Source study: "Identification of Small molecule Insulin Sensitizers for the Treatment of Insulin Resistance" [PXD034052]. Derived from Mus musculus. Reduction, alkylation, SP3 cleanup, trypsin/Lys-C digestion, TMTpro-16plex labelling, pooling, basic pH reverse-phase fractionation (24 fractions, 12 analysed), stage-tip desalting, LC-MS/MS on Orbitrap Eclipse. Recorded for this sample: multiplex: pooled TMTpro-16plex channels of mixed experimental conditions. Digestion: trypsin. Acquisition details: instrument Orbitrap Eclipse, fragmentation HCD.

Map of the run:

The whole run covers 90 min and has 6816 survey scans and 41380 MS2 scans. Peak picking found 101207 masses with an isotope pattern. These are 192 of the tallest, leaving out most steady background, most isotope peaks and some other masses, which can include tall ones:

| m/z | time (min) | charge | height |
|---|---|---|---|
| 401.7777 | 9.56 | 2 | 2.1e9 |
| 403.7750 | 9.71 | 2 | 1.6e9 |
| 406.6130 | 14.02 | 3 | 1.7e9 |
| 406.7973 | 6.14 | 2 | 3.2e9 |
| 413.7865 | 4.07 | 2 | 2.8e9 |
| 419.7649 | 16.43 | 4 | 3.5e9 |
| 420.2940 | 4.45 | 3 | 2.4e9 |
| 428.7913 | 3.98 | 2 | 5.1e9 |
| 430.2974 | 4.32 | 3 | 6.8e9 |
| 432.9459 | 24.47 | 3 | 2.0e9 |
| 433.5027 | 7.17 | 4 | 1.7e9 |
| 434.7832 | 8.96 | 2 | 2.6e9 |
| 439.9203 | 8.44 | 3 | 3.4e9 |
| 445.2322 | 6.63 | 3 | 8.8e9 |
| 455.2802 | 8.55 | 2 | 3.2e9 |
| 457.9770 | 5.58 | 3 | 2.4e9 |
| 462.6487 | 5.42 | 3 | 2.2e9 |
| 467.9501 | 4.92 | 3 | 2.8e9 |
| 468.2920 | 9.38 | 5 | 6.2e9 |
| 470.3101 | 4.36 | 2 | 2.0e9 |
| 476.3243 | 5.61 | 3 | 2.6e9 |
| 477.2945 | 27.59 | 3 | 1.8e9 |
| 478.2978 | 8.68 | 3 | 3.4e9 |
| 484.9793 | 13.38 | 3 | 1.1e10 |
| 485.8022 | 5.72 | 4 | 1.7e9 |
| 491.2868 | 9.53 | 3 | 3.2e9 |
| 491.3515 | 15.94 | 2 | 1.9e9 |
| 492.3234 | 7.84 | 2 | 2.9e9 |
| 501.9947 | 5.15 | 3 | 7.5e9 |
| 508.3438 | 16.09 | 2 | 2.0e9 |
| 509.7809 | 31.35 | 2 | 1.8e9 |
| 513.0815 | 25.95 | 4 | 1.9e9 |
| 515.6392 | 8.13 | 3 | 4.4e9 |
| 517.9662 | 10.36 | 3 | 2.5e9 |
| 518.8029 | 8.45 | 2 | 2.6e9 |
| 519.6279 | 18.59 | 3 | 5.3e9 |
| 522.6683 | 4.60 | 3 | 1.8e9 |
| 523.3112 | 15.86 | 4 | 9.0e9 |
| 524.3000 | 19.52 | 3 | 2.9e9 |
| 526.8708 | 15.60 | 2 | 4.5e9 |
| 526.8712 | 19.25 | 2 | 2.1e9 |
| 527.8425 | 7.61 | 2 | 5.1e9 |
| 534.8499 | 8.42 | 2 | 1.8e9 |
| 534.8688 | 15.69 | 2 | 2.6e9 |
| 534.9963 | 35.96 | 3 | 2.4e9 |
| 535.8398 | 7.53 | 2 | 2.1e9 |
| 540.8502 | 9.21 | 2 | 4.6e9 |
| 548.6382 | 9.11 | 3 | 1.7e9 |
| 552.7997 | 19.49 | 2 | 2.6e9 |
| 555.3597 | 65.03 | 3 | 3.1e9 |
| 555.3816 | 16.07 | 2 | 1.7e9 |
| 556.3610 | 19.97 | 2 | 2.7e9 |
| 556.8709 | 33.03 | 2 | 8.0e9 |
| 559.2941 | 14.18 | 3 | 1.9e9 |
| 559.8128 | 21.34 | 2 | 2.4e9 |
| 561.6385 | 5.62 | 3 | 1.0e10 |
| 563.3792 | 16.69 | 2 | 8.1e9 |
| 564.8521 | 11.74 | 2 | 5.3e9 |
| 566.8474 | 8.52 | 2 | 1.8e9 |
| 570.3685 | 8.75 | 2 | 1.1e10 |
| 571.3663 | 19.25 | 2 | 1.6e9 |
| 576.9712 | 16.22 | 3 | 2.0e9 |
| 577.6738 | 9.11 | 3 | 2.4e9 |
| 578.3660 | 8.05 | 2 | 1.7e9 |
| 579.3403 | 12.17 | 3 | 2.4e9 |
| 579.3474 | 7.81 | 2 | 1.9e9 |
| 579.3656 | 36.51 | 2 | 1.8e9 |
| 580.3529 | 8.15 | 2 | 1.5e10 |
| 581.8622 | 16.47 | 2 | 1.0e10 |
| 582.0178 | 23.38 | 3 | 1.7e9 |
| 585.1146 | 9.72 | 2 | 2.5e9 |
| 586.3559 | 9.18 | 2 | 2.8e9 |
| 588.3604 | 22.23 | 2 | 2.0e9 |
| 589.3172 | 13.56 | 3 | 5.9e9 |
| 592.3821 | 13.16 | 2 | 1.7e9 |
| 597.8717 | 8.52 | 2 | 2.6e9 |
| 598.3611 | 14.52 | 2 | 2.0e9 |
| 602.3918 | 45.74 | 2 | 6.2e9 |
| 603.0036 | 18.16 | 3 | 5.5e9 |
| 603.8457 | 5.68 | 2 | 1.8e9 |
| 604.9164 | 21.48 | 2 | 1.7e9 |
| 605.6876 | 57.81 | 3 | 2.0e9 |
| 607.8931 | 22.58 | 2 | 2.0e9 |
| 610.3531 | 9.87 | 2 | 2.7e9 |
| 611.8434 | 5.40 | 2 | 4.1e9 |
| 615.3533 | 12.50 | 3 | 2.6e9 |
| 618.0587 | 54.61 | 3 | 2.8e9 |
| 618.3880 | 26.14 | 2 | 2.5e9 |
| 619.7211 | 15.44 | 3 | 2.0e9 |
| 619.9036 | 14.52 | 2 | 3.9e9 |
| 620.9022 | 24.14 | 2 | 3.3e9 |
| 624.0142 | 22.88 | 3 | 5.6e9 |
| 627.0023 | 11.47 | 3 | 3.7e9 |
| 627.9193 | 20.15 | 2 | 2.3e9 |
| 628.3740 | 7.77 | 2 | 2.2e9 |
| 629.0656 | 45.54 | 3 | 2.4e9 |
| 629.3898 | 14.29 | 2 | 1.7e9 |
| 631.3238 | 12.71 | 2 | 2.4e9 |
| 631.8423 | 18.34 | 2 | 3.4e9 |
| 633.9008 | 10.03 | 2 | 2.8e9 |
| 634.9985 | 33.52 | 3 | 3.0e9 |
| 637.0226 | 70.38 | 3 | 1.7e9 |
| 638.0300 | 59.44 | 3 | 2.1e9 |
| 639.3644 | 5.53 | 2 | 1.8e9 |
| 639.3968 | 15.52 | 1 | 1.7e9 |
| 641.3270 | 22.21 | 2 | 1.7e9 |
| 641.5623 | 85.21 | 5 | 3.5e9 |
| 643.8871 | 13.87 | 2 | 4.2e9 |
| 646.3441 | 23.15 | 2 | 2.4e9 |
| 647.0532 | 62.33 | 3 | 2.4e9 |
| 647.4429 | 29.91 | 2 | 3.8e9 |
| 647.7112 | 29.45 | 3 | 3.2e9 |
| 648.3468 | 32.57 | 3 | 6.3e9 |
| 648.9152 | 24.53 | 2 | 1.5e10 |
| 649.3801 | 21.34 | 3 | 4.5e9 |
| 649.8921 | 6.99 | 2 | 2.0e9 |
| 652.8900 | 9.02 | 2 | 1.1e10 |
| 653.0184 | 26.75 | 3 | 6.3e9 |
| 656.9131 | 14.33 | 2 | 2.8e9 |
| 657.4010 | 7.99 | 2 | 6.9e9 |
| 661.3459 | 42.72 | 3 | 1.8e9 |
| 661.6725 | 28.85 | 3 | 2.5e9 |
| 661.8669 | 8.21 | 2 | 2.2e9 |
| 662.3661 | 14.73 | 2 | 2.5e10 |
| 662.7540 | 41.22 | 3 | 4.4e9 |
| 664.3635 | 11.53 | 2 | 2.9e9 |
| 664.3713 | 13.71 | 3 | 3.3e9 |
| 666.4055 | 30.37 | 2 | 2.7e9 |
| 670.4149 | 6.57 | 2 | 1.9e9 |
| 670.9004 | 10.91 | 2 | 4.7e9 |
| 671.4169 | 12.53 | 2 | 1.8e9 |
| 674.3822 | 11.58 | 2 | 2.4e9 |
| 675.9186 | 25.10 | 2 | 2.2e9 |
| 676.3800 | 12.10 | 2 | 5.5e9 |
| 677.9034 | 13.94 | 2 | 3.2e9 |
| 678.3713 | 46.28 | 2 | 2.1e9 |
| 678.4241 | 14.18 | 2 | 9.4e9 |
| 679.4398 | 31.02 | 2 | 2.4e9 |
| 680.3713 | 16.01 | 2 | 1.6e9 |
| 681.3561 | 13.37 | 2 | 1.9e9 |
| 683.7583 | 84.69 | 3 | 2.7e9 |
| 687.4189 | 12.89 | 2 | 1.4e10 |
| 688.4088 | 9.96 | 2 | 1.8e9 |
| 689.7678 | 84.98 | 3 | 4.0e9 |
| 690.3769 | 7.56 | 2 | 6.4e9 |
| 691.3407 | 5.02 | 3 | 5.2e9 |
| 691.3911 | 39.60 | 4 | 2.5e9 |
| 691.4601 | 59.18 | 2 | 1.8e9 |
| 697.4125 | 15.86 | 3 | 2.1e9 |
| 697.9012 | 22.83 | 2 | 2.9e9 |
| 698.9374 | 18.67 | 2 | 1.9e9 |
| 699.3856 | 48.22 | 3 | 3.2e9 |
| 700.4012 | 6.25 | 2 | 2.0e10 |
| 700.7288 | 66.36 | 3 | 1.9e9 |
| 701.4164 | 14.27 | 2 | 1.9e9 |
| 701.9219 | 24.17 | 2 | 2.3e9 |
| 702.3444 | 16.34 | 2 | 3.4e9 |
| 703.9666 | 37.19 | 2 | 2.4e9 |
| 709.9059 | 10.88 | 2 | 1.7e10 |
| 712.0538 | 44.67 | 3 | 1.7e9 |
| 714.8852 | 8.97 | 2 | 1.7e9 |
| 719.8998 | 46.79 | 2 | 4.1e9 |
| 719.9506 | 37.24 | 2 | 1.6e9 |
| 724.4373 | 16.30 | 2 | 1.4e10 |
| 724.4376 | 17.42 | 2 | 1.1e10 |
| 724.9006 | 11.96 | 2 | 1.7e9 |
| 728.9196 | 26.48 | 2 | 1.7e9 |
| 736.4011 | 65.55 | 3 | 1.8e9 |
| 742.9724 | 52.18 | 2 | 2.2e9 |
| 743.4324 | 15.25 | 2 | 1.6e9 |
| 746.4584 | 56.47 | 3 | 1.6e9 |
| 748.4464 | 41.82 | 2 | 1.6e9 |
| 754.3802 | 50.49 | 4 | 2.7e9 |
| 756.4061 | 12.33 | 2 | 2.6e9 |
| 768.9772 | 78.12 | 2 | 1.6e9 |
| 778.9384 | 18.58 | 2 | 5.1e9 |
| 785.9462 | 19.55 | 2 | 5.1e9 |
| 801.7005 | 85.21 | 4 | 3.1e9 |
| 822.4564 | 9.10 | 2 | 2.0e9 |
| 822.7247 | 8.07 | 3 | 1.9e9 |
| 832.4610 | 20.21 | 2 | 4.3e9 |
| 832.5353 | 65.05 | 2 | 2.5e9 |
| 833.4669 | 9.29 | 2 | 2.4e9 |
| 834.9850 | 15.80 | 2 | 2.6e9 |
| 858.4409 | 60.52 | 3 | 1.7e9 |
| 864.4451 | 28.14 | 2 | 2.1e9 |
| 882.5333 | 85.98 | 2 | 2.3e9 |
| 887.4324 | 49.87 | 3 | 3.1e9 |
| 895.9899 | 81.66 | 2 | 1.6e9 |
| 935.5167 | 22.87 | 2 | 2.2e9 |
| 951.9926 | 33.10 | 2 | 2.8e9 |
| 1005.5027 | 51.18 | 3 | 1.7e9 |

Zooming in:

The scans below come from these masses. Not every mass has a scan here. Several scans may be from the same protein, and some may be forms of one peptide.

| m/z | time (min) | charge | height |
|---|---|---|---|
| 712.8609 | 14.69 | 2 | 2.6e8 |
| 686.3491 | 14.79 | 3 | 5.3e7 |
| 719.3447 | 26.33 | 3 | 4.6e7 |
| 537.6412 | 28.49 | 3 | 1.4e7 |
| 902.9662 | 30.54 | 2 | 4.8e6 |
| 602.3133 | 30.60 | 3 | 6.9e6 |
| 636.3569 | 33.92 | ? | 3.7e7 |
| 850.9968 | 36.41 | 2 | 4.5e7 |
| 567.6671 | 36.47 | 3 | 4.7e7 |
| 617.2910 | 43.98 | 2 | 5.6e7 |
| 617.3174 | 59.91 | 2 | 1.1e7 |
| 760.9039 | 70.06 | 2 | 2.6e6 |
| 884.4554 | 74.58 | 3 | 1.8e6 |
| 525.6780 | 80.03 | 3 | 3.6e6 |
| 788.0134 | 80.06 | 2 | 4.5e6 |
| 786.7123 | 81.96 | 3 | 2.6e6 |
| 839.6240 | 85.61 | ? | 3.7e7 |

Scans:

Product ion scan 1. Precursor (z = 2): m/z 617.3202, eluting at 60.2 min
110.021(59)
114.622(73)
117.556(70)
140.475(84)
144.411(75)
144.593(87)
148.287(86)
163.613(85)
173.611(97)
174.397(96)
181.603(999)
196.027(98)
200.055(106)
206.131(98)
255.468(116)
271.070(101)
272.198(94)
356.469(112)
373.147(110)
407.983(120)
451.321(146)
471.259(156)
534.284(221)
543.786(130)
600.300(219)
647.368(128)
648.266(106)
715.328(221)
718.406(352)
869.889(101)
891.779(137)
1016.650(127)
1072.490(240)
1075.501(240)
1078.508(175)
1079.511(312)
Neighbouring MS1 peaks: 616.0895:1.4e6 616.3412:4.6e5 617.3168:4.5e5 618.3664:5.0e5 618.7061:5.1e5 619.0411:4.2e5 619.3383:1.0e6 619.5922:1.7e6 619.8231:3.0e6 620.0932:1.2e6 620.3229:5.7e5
Leading candidate: none found

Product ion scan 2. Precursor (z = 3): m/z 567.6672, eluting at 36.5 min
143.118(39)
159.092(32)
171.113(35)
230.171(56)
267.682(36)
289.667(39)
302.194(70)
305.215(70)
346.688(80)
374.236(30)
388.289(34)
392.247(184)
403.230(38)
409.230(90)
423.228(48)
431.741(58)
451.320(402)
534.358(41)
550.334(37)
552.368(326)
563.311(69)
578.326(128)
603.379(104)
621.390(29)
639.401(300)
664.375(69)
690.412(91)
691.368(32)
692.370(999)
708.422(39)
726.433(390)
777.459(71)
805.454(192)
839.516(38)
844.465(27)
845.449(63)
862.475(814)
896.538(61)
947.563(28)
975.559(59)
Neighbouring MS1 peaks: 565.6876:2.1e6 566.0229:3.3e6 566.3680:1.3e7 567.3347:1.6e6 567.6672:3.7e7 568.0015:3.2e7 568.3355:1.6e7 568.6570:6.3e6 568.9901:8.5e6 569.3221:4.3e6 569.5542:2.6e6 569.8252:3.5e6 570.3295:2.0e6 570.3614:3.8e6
Leading candidate: [TMTpro]-SWNLGLSSTK[TMTpro]
Probability correct: 99%
Assigned peaks: {"int(LG-CO)": 143.118, "imm W": 159.092, "int(LG)": 171.113, "y2-H2O++": 267.682, "intact tag": 305.215, "b1+": 392.247, "y1+": 451.320, "y2-H2O+": 534.358, "a2+": 550.334, "y2+": 552.368, "b2+": 578.326, "y3-H2O+": 621.390, "y3+": 639.401, "a3+": 664.375, "b3+": 692.370, "y4-H2O+": 708.422, "y4+": 726.433, "a4+": 777.459, "b4+": 805.454, "y5+": 839.516, "b5-H2O+": 844.465, "b5-NH3+": 845.449, "b5+": 862.475, "y6+": 896.538, "a6+": 947.563, "b6+": 975.559}

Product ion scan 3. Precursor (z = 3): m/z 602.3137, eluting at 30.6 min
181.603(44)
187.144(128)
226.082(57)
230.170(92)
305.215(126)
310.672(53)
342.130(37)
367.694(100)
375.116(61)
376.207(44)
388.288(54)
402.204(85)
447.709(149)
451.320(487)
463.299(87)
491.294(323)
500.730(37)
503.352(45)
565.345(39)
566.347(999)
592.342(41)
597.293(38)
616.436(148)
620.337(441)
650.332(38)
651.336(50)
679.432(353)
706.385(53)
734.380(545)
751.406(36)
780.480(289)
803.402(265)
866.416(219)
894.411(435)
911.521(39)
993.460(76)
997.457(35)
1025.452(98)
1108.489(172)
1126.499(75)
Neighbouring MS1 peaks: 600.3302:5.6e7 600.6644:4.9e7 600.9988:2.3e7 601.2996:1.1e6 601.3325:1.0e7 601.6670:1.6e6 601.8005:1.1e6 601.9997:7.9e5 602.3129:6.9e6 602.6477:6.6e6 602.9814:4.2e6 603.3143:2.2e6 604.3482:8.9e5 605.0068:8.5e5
Leading candidate: [TMTpro]-WENC[Carbamidomethyl]MTIDK[TMTpro]
Probability correct: 99%
Assigned peaks: {"intact tag": 305.215, "y1+": 451.320, "a1+": 463.299, "b1+": 491.294, "y2+": 566.347, "a2+": 592.342, "b2+": 620.337, "y3+": 679.432, "a3+": 706.385, "b3+": 734.380, "y4+": 780.480, "a4+": 866.416, "b4+": 894.411, "y5+": 911.521, "a5+": 997.457, "b5+": 1025.452, "b6-H2O+": 1108.489, "b6+": 1126.499}

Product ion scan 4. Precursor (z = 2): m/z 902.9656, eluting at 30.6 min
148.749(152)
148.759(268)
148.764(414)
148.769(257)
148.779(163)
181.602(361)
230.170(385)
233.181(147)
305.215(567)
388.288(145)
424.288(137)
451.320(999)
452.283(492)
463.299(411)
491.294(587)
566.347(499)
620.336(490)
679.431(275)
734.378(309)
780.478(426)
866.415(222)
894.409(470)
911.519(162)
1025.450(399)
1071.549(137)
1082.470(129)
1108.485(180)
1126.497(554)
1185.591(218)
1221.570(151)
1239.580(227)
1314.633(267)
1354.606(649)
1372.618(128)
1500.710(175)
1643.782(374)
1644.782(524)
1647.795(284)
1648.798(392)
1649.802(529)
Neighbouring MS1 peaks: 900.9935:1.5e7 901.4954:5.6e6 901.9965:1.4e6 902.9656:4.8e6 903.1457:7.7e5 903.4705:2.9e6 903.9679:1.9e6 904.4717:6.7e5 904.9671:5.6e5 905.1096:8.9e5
Same neutral mass as scan 3, in a different charge state and at about the same time. Shared peaks include scan 3's b4+, b5+, b6+, y1+, y2+, y3+, y4+ and y5+.
Leading candidate: [TMTpro]-WENC[Carbamidomethyl]MTIDK[TMTpro]
Probability correct: 99%
Assigned peaks: {"intact tag": 305.215, "y1+": 451.320, "a1+": 463.299, "b1+": 491.294, "y2+": 566.347, "b2+": 620.336, "y3+": 679.431, "b3+": 734.378, "y4+": 780.478, "a4+": 866.415, "b4+": 894.409, "y5+": 911.519, "b5+": 1025.450, "y6+": 1071.549, "b6-H2O+": 1108.485, "b6+": 1126.497, "y7+": 1185.591, "b7-H2O+": 1221.570, "b7+": 1239.580, "y8+": 1314.633, "b8+": 1354.606}

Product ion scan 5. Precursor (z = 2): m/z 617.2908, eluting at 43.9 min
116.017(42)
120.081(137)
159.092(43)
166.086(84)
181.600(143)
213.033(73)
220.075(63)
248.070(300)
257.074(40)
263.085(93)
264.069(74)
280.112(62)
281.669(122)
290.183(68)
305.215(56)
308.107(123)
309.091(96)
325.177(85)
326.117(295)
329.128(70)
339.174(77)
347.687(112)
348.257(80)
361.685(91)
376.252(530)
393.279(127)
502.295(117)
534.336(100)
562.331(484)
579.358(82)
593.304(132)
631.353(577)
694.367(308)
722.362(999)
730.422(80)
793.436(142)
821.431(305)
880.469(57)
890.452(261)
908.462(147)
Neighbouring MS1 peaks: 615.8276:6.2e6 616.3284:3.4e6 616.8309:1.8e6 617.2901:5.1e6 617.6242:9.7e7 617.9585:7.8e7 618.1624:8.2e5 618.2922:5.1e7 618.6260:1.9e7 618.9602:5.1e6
Leading candidate: [TMTpro]-AWC[Carbamidomethyl]VSC[Carbamidomethyl]F
Probability correct: 99%
Assigned peaks: {"imm F": 120.081, "imm W": 159.092, "y1+": 166.086, "int(SC[Carbamidomethyl]-CO)": 220.075, "int(SC[Carbamidomethyl])": 248.070, "intact tag": 305.215, "y2-H2O+": 308.107, "y2+": 326.117, "a1+": 348.257, "b1+": 376.252, "a2+": 534.336, "b2+": 562.331, "a3+": 694.367, "b3+": 722.362, "a4+": 793.436, "b4+": 821.431, "a5+": 880.469, "b5-H2O+": 890.452, "b5+": 908.462}

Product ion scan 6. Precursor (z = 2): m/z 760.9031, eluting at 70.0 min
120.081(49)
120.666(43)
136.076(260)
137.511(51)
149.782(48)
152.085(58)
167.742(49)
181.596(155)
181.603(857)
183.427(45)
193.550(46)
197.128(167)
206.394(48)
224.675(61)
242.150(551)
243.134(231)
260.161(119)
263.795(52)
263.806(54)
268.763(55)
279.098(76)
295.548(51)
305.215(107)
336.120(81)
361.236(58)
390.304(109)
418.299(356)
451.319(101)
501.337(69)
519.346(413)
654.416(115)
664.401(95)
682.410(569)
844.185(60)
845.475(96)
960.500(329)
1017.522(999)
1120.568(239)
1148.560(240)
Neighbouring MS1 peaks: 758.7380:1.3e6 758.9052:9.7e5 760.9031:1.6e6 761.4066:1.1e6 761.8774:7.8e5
Leading candidate: [TMTpro]-LTYYDGMIQL
Probability correct: 99%
Assigned peaks: {"imm Y": 136.076, "y2-H2O+": 242.150, "y2-NH3+": 243.134, "y2+": 260.161, "int(YD)": 279.098, "intact tag": 305.215, "int(YDG)": 336.120, "a1+": 390.304, "b1+": 418.299, "b2-H2O+": 501.337, "b2+": 519.346, "a3+": 654.416, "b3-H2O+": 664.401, "b3+": 682.410, "b4+": 845.475, "b5+": 960.500, "b6+": 1017.522, "a7+": 1120.568, "b7+": 1148.560}

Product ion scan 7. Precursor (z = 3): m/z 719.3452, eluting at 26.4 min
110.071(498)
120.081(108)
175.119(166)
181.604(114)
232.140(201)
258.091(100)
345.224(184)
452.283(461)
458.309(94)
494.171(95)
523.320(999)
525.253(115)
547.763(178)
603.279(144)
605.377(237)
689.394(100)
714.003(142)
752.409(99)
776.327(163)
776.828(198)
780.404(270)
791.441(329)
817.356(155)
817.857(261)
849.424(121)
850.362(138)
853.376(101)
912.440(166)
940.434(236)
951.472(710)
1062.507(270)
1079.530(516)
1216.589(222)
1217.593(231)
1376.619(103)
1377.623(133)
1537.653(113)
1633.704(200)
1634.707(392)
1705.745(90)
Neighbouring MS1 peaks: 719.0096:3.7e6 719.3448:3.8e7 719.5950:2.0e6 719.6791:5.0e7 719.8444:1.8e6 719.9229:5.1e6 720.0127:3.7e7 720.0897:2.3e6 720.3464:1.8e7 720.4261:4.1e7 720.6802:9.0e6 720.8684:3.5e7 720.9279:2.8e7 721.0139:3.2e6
Leading candidate: [TMTpro]-FAPC[Carbamidomethyl]C[Carbamidomethyl]HQC[Carbamidomethyl]GEFIIGR
Probability correct: 99%
Assigned peaks: {"imm H": 110.071, "imm F": 120.081, "y1+": 175.119, "y2+": 232.140, "int(PC[Carbamidomethyl])": 258.091, "y3+": 345.224, "b1+": 452.283, "y4+": 458.309, "int(C[Carbamidomethyl]GEF)": 494.171, "b2+": 523.320, "b7++": 603.279, "y5+": 605.377, "a4+": 752.409, "b10++": 776.327, "b10++ iso1": 776.828, "b4+": 780.404, "y7+": 791.441, "y13++": 817.356, "y13++ iso1": 817.857, "a5+": 912.440, "b5+": 940.434, "y8+": 951.472, "y9-NH3+": 1062.507, "y9+": 1079.530, "y10+": 1216.589, "y10+ iso1": 1217.593, "y11+": 1376.619, "y11+ iso1": 1377.623, "y13+": 1633.704, "y13+ iso1": 1634.707}

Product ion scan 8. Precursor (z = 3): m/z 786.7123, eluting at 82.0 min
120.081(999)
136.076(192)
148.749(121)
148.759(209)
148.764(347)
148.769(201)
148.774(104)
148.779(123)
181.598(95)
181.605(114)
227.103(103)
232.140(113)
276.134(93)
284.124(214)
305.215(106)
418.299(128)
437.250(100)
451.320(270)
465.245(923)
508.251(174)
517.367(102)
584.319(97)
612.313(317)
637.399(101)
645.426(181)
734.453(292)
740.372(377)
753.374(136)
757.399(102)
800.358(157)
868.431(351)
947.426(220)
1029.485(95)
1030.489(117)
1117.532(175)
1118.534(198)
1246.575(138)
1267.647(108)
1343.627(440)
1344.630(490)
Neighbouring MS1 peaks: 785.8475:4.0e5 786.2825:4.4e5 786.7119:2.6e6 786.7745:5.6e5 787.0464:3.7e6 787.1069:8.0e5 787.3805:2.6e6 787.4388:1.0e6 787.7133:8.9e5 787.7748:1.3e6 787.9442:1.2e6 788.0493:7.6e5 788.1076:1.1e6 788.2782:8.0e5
Leading candidate: [TMTpro]-C[Carbamidomethyl]FQQFPEGLFYEFEGR
Probability correct: 99%
Assigned peaks: {"imm F": 120.081, "imm Y": 136.076, "int(PE)": 227.103, "y2+": 232.140, "int(FQ)": 276.134, "int(PEG)": 284.124, "intact tag": 305.215, "a1+": 437.250, "b1+": 465.245, "y4+": 508.251, "a2+": 584.319, "b2+": 612.313, "b3+": 740.372, "y6+": 800.358, "b4+": 868.431, "y7+": 947.426, "y9+": 1117.532, "y9+ iso1": 1118.534, "y10+": 1246.575, "y11+": 1343.627, "y11+ iso1": 1344.630}

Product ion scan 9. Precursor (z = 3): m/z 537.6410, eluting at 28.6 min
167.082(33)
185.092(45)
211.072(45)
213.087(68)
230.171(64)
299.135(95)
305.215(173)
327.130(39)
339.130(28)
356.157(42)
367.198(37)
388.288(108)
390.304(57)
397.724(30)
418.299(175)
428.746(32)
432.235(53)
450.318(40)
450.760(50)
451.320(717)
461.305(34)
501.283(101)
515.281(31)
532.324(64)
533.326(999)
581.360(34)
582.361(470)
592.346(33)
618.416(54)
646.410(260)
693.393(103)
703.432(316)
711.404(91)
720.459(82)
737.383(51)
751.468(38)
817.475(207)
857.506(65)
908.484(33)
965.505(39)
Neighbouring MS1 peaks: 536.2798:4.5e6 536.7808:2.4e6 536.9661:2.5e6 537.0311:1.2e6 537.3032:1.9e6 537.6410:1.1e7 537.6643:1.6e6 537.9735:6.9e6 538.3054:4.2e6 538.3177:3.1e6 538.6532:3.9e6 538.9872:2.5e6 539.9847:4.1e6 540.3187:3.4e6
Leading candidate: [TMTpro]-LDIGNT[Dehydrated]EMK[TMTpro]
Probability correct: 90%
Assigned peaks: {"int(T[Dehydrated]E-CO)": 185.092, "int(T[Dehydrated]E)": 213.087, "intact tag": 305.215, "int(NT[Dehydrated]E)": 327.130, "a1+": 390.304, "y4++": 397.724, "b1+": 418.299, "y1+": 451.320, "b2+": 533.326, "y2+": 582.361, "a3+": 618.416, "b3+": 646.410, "y3-H2O+": 693.393, "b4+": 703.432, "y3+": 711.404, "b5+": 817.475, "y5+": 908.484, "y6+": 965.505}

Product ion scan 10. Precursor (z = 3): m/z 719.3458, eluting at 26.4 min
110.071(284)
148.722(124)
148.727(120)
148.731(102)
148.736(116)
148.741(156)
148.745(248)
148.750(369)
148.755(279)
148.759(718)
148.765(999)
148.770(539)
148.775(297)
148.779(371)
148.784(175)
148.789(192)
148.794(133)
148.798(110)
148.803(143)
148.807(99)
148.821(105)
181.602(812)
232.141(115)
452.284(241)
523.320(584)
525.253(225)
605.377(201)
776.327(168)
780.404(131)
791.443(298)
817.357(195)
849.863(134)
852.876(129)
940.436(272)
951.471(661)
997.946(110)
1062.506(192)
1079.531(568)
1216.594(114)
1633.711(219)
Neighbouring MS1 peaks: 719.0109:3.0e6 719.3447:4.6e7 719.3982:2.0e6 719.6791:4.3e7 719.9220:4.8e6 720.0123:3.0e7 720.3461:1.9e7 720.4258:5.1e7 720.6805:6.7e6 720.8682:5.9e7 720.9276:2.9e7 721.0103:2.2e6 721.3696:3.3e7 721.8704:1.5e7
The same precursor as scan 7 and at about the same time. The peaks in common include scan 7's y2+, y5+, y7+, y8+, y9+, y10+, y13+ and y13++.
Leading candidate: [TMTpro]-FAPC[Carbamidomethyl]C[Carbamidomethyl]HQC[Carbamidomethyl]GEFIIGR
Probability correct: 99%
Assigned peaks: {"imm H": 110.071, "y2+": 232.141, "b1+": 452.284, "b2+": 523.320, "y5+": 605.377, "b10++": 776.327, "b4+": 780.404, "y7+": 791.443, "y13++": 817.357, "b11++": 849.863, "y14++": 852.876, "b5+": 940.436, "y8+": 951.471, "y9-NH3+": 1062.506, "y9+": 1079.531, "y10+": 1216.594, "y13+": 1633.711}

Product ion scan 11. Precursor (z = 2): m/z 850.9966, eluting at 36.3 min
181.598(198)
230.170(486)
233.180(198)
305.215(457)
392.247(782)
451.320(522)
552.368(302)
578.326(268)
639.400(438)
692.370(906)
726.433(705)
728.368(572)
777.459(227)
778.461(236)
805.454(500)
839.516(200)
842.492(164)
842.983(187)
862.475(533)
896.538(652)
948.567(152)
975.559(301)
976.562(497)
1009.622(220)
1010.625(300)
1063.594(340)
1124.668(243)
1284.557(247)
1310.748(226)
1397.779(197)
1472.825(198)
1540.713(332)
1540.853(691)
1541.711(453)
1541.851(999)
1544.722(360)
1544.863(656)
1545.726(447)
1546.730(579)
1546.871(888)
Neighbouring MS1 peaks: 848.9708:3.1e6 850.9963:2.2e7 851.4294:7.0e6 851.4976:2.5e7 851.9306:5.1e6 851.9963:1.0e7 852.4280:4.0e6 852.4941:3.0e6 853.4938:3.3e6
The same neutral mass as scan 2, at another charge and at about the same time. Recurring here: scan 2's b5+, b6+, y1+, y2+, y3+, y4+, y5+ and y6+.
Leading candidate: [TMTpro]-SWNLGLSSTK[TMTpro]
Probability correct: 99%
Assigned peaks: {"intact tag": 305.215, "b1+": 392.247, "y1+": 451.320, "y2+": 552.368, "b2+": 578.326, "y3+": 639.400, "b3+": 692.370, "y4+": 726.433, "a4+": 777.459, "b4+": 805.454, "y5+": 839.516, "b5+": 862.475, "y6+": 896.538, "b6+": 975.559, "y7+": 1009.622}

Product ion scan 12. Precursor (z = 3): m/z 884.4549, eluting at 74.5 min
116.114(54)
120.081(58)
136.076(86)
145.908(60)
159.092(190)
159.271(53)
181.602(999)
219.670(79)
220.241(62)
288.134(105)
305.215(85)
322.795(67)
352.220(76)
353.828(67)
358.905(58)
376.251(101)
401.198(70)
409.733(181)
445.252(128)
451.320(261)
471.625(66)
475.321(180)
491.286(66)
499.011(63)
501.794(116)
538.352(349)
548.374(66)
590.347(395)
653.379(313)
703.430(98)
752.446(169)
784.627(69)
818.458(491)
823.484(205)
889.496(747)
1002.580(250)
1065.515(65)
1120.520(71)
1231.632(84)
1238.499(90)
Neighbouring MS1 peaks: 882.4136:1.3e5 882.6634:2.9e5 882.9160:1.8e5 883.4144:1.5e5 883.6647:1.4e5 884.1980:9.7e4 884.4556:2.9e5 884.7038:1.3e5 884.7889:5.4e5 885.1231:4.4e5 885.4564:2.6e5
Leading candidate: [TMTpro]-AVDLDALC[Carbamidomethyl]SYTWEAVDSK[TMTpro]
Probability correct: 99%
Assigned peaks: {"imm Y": 136.076, "imm W": 159.092, "int(TW)": 288.134, "intact tag": 305.215, "b1+": 376.251, "y1+": 451.320, "b2+": 475.321, "y2+": 538.352, "b3+": 590.347, "y3+": 653.379, "b4+": 703.430, "y4+": 752.446, "b5+": 818.458, "y5+": 823.484, "b6+": 889.496, "b7+": 1002.580, "b9-H2O+": 1231.632}

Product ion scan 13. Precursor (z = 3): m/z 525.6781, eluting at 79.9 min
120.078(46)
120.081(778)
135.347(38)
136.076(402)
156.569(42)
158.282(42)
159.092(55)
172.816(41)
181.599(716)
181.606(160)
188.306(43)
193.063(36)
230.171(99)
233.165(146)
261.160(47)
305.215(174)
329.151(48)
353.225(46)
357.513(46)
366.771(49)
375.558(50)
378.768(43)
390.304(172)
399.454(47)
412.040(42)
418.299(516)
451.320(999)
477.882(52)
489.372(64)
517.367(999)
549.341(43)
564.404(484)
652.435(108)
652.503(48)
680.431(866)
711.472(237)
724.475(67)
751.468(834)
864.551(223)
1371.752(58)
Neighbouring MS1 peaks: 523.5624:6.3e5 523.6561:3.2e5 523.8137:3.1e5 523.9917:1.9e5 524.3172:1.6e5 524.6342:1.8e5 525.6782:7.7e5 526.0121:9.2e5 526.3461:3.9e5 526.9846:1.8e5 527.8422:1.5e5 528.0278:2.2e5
Leading candidate: [TMTpro]-LVYAIFLK[TMTpro]
Probability correct: 99%
Assigned peaks: {"imm F": 120.081, "imm Y": 136.076, "int(IF-CO)": 233.165, "int(IF)": 261.160, "intact tag": 305.215, "a1+": 390.304, "b1+": 418.299, "y1+": 451.320, "a2+": 489.372, "b2+": 517.367, "y2+": 564.404, "a3+": 652.435, "b3+": 680.431, "y3+": 711.472, "b4+": 751.468, "b5+": 864.551}

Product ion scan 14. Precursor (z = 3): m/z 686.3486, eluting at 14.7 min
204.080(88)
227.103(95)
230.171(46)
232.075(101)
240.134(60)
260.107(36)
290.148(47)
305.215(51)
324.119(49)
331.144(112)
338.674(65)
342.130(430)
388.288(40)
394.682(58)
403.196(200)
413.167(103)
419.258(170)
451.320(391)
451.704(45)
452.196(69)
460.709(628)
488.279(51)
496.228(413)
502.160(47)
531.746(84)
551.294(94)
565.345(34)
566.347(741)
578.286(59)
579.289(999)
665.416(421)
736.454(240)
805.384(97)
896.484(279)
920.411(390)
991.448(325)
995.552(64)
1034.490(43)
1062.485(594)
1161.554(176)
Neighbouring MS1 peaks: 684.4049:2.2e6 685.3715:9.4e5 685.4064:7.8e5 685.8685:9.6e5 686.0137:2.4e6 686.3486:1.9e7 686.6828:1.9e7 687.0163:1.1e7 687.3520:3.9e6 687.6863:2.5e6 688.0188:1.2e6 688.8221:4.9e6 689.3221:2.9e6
Leading candidate: [TMTpro]-NC[Carbamidomethyl]PEDAAVC[Carbamidomethyl]AVDK[TMTpro]
Probability correct: 99%
Assigned peaks: {"int(C[Carbamidomethyl]A-CO)": 204.080, "int(PE)": 227.103, "int(C[Carbamidomethyl]A)": 232.075, "int(VC[Carbamidomethyl])": 260.107, "intact tag": 305.215, "int(PED-H2O)": 324.119, "int(AVC[Carbamidomethyl])": 331.144, "int(PED)": 342.130, "int(PEDA)": 413.167, "b1+": 419.258, "y1+": 451.320, "int(C[Carbamidomethyl]PED)": 502.160, "a2+": 551.294, "y2+": 566.347, "b2+": 579.289, "y3+": 665.416, "y4+": 736.454, "b4+": 805.384, "y5+": 896.484, "b5+": 920.411, "b6+": 991.448, "y6+": 995.552, "a7+": 1034.490, "b7+": 1062.485, "b8+": 1161.554}

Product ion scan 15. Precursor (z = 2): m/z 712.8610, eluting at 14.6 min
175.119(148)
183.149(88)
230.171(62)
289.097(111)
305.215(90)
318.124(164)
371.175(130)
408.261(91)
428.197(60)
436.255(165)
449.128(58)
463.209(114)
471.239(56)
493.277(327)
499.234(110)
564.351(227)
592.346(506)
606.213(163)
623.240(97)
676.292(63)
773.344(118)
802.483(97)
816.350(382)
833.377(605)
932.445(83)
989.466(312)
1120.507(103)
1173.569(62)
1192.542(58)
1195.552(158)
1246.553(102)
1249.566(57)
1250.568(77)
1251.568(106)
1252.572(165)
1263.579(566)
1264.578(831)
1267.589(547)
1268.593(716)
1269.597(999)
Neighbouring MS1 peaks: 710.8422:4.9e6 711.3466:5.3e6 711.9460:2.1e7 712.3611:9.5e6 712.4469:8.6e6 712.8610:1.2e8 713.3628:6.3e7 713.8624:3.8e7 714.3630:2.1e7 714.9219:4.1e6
Leading candidate: [TMTpro]-MGVPIC[Carbamidomethyl]GAC[Carbamidomethyl]R
Probability correct: 99%
Assigned peaks: {"y1+": 175.119, "int(C[Carbamidomethyl]GA)": 289.097, "intact tag": 305.215, "y2-NH3+": 318.124, "int(PIC[Carbamidomethyl])": 371.175, "a1+": 408.261, "int(PIC[Carbamidomethyl]G)": 428.197, "b1+": 436.255, "int(C[Carbamidomethyl]GAC[Carbamidomethyl])": 449.128, "y4+": 463.209, "b2+": 493.277, "int(PIC[Carbamidomethyl]GA)": 499.234, "a3+": 564.351, "b3+": 592.346, "y5-NH3+": 606.213, "y5+": 623.240, "b5+": 802.483, "y7-NH3+": 816.350, "y7+": 833.377, "y8+": 932.445, "y9+": 989.466}

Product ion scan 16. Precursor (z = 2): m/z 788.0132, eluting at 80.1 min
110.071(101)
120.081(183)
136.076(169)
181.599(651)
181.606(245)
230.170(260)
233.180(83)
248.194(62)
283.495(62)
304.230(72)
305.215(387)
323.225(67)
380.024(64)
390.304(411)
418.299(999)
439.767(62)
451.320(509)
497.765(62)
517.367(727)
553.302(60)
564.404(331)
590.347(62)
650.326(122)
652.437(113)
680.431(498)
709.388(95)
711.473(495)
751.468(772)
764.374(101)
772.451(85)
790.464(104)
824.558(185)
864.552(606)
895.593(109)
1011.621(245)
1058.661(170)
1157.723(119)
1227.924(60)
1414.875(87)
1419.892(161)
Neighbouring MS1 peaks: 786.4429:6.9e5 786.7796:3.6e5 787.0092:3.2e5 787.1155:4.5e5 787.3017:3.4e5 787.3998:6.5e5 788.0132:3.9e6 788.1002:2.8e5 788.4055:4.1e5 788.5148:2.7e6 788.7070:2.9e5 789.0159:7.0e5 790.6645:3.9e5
The same neutral mass as scan 13, at another charge and at about the same time. Recurring here: scan 13's b1+, b2+, b3+, b4+, b5+, y1+, y2+ and y3+.
Leading candidate: [TMTpro]-LVYAIFLK[TMTpro]
Probability correct: 99%
Assigned peaks: {"imm F": 120.081, "imm Y": 136.076, "intact tag": 305.215, "a1+": 390.304, "b1+": 418.299, "y1+": 451.320, "b2+": 517.367, "y2+": 564.404, "a3+": 652.437, "b3+": 680.431, "y3+": 711.473, "b4+": 751.468, "y4+": 824.558, "b5+": 864.552, "y5+": 895.593, "b6+": 1011.621, "y6+": 1058.661, "y7+": 1157.723}

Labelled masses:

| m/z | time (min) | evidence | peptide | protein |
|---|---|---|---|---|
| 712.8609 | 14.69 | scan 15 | [TMTpro]-MGVPIC[Carbamidomethyl]GAC[Carbamidomethyl]R | Lims1 |
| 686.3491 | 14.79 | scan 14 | [TMTpro]-NC[Carbamidomethyl]PEDAAVC[Carbamidomethyl]AVDK[TMTpro] | Igf2r |
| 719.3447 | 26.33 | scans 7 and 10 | [TMTpro]-FAPC[Carbamidomethyl]C[Carbamidomethyl]HQC[Carbamidomethyl]GEFIIGR | Lims1 |
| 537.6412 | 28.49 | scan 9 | [TMTpro]-LDIGNT[Dehydrated]EMK[TMTpro] | Bcap31 |
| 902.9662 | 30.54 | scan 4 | [TMTpro]-WENC[Carbamidomethyl]MTIDK[TMTpro] | Fuca2 |
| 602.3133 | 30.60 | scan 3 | [TMTpro]-WENC[Carbamidomethyl]MTIDK[TMTpro] | Fuca2 |
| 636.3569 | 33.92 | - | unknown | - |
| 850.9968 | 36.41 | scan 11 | [TMTpro]-SWNLGLSSTK[TMTpro] | Igf2r |
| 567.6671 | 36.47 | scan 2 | [TMTpro]-SWNLGLSSTK[TMTpro] | Igf2r |
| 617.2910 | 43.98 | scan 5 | [TMTpro]-AWC[Carbamidomethyl]VSC[Carbamidomethyl]F | Lims1 |
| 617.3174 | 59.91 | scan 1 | unknown | - |
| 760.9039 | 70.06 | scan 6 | [TMTpro]-LTYYDGMIQL | Igf2r |
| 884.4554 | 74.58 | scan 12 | [TMTpro]-AVDLDALC[Carbamidomethyl]SYTWEAVDSK[TMTpro] | Igf2r |
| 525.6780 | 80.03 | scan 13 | [TMTpro]-LVYAIFLK[TMTpro] | Fuca2 |
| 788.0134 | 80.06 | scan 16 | [TMTpro]-LVYAIFLK[TMTpro] | Fuca2 |
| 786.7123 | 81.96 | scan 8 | [TMTpro]-C[Carbamidomethyl]FQQFPEGLFYEFEGR | Lims1 |
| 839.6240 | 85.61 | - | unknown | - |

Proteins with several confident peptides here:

- Scans 2, 6, 11, 12 and 14: 4 peptides of Cation-independent mannose-6-phosphate receptor (Igf2r, Q07113). These scans cover residues 37-54, 524-536 and 681-700 of its 2483 residues.
- Scans 3, 4, 13 and 16: 2 peptides of Plasma alpha-L-fucosidase (Fuca2, Q99KR8). These scans cover residues 285-293 and 388-395 of its 461 residues.
- Scans 5, 7, 8, 10 and 15: 4 peptides of LIM and senescent cell antigen-like-containing domain protein 1 (Lims1, Q99JW4). These scans cover residues 41-56, 67-81, 188-197 and 270-276 of its 325 residues.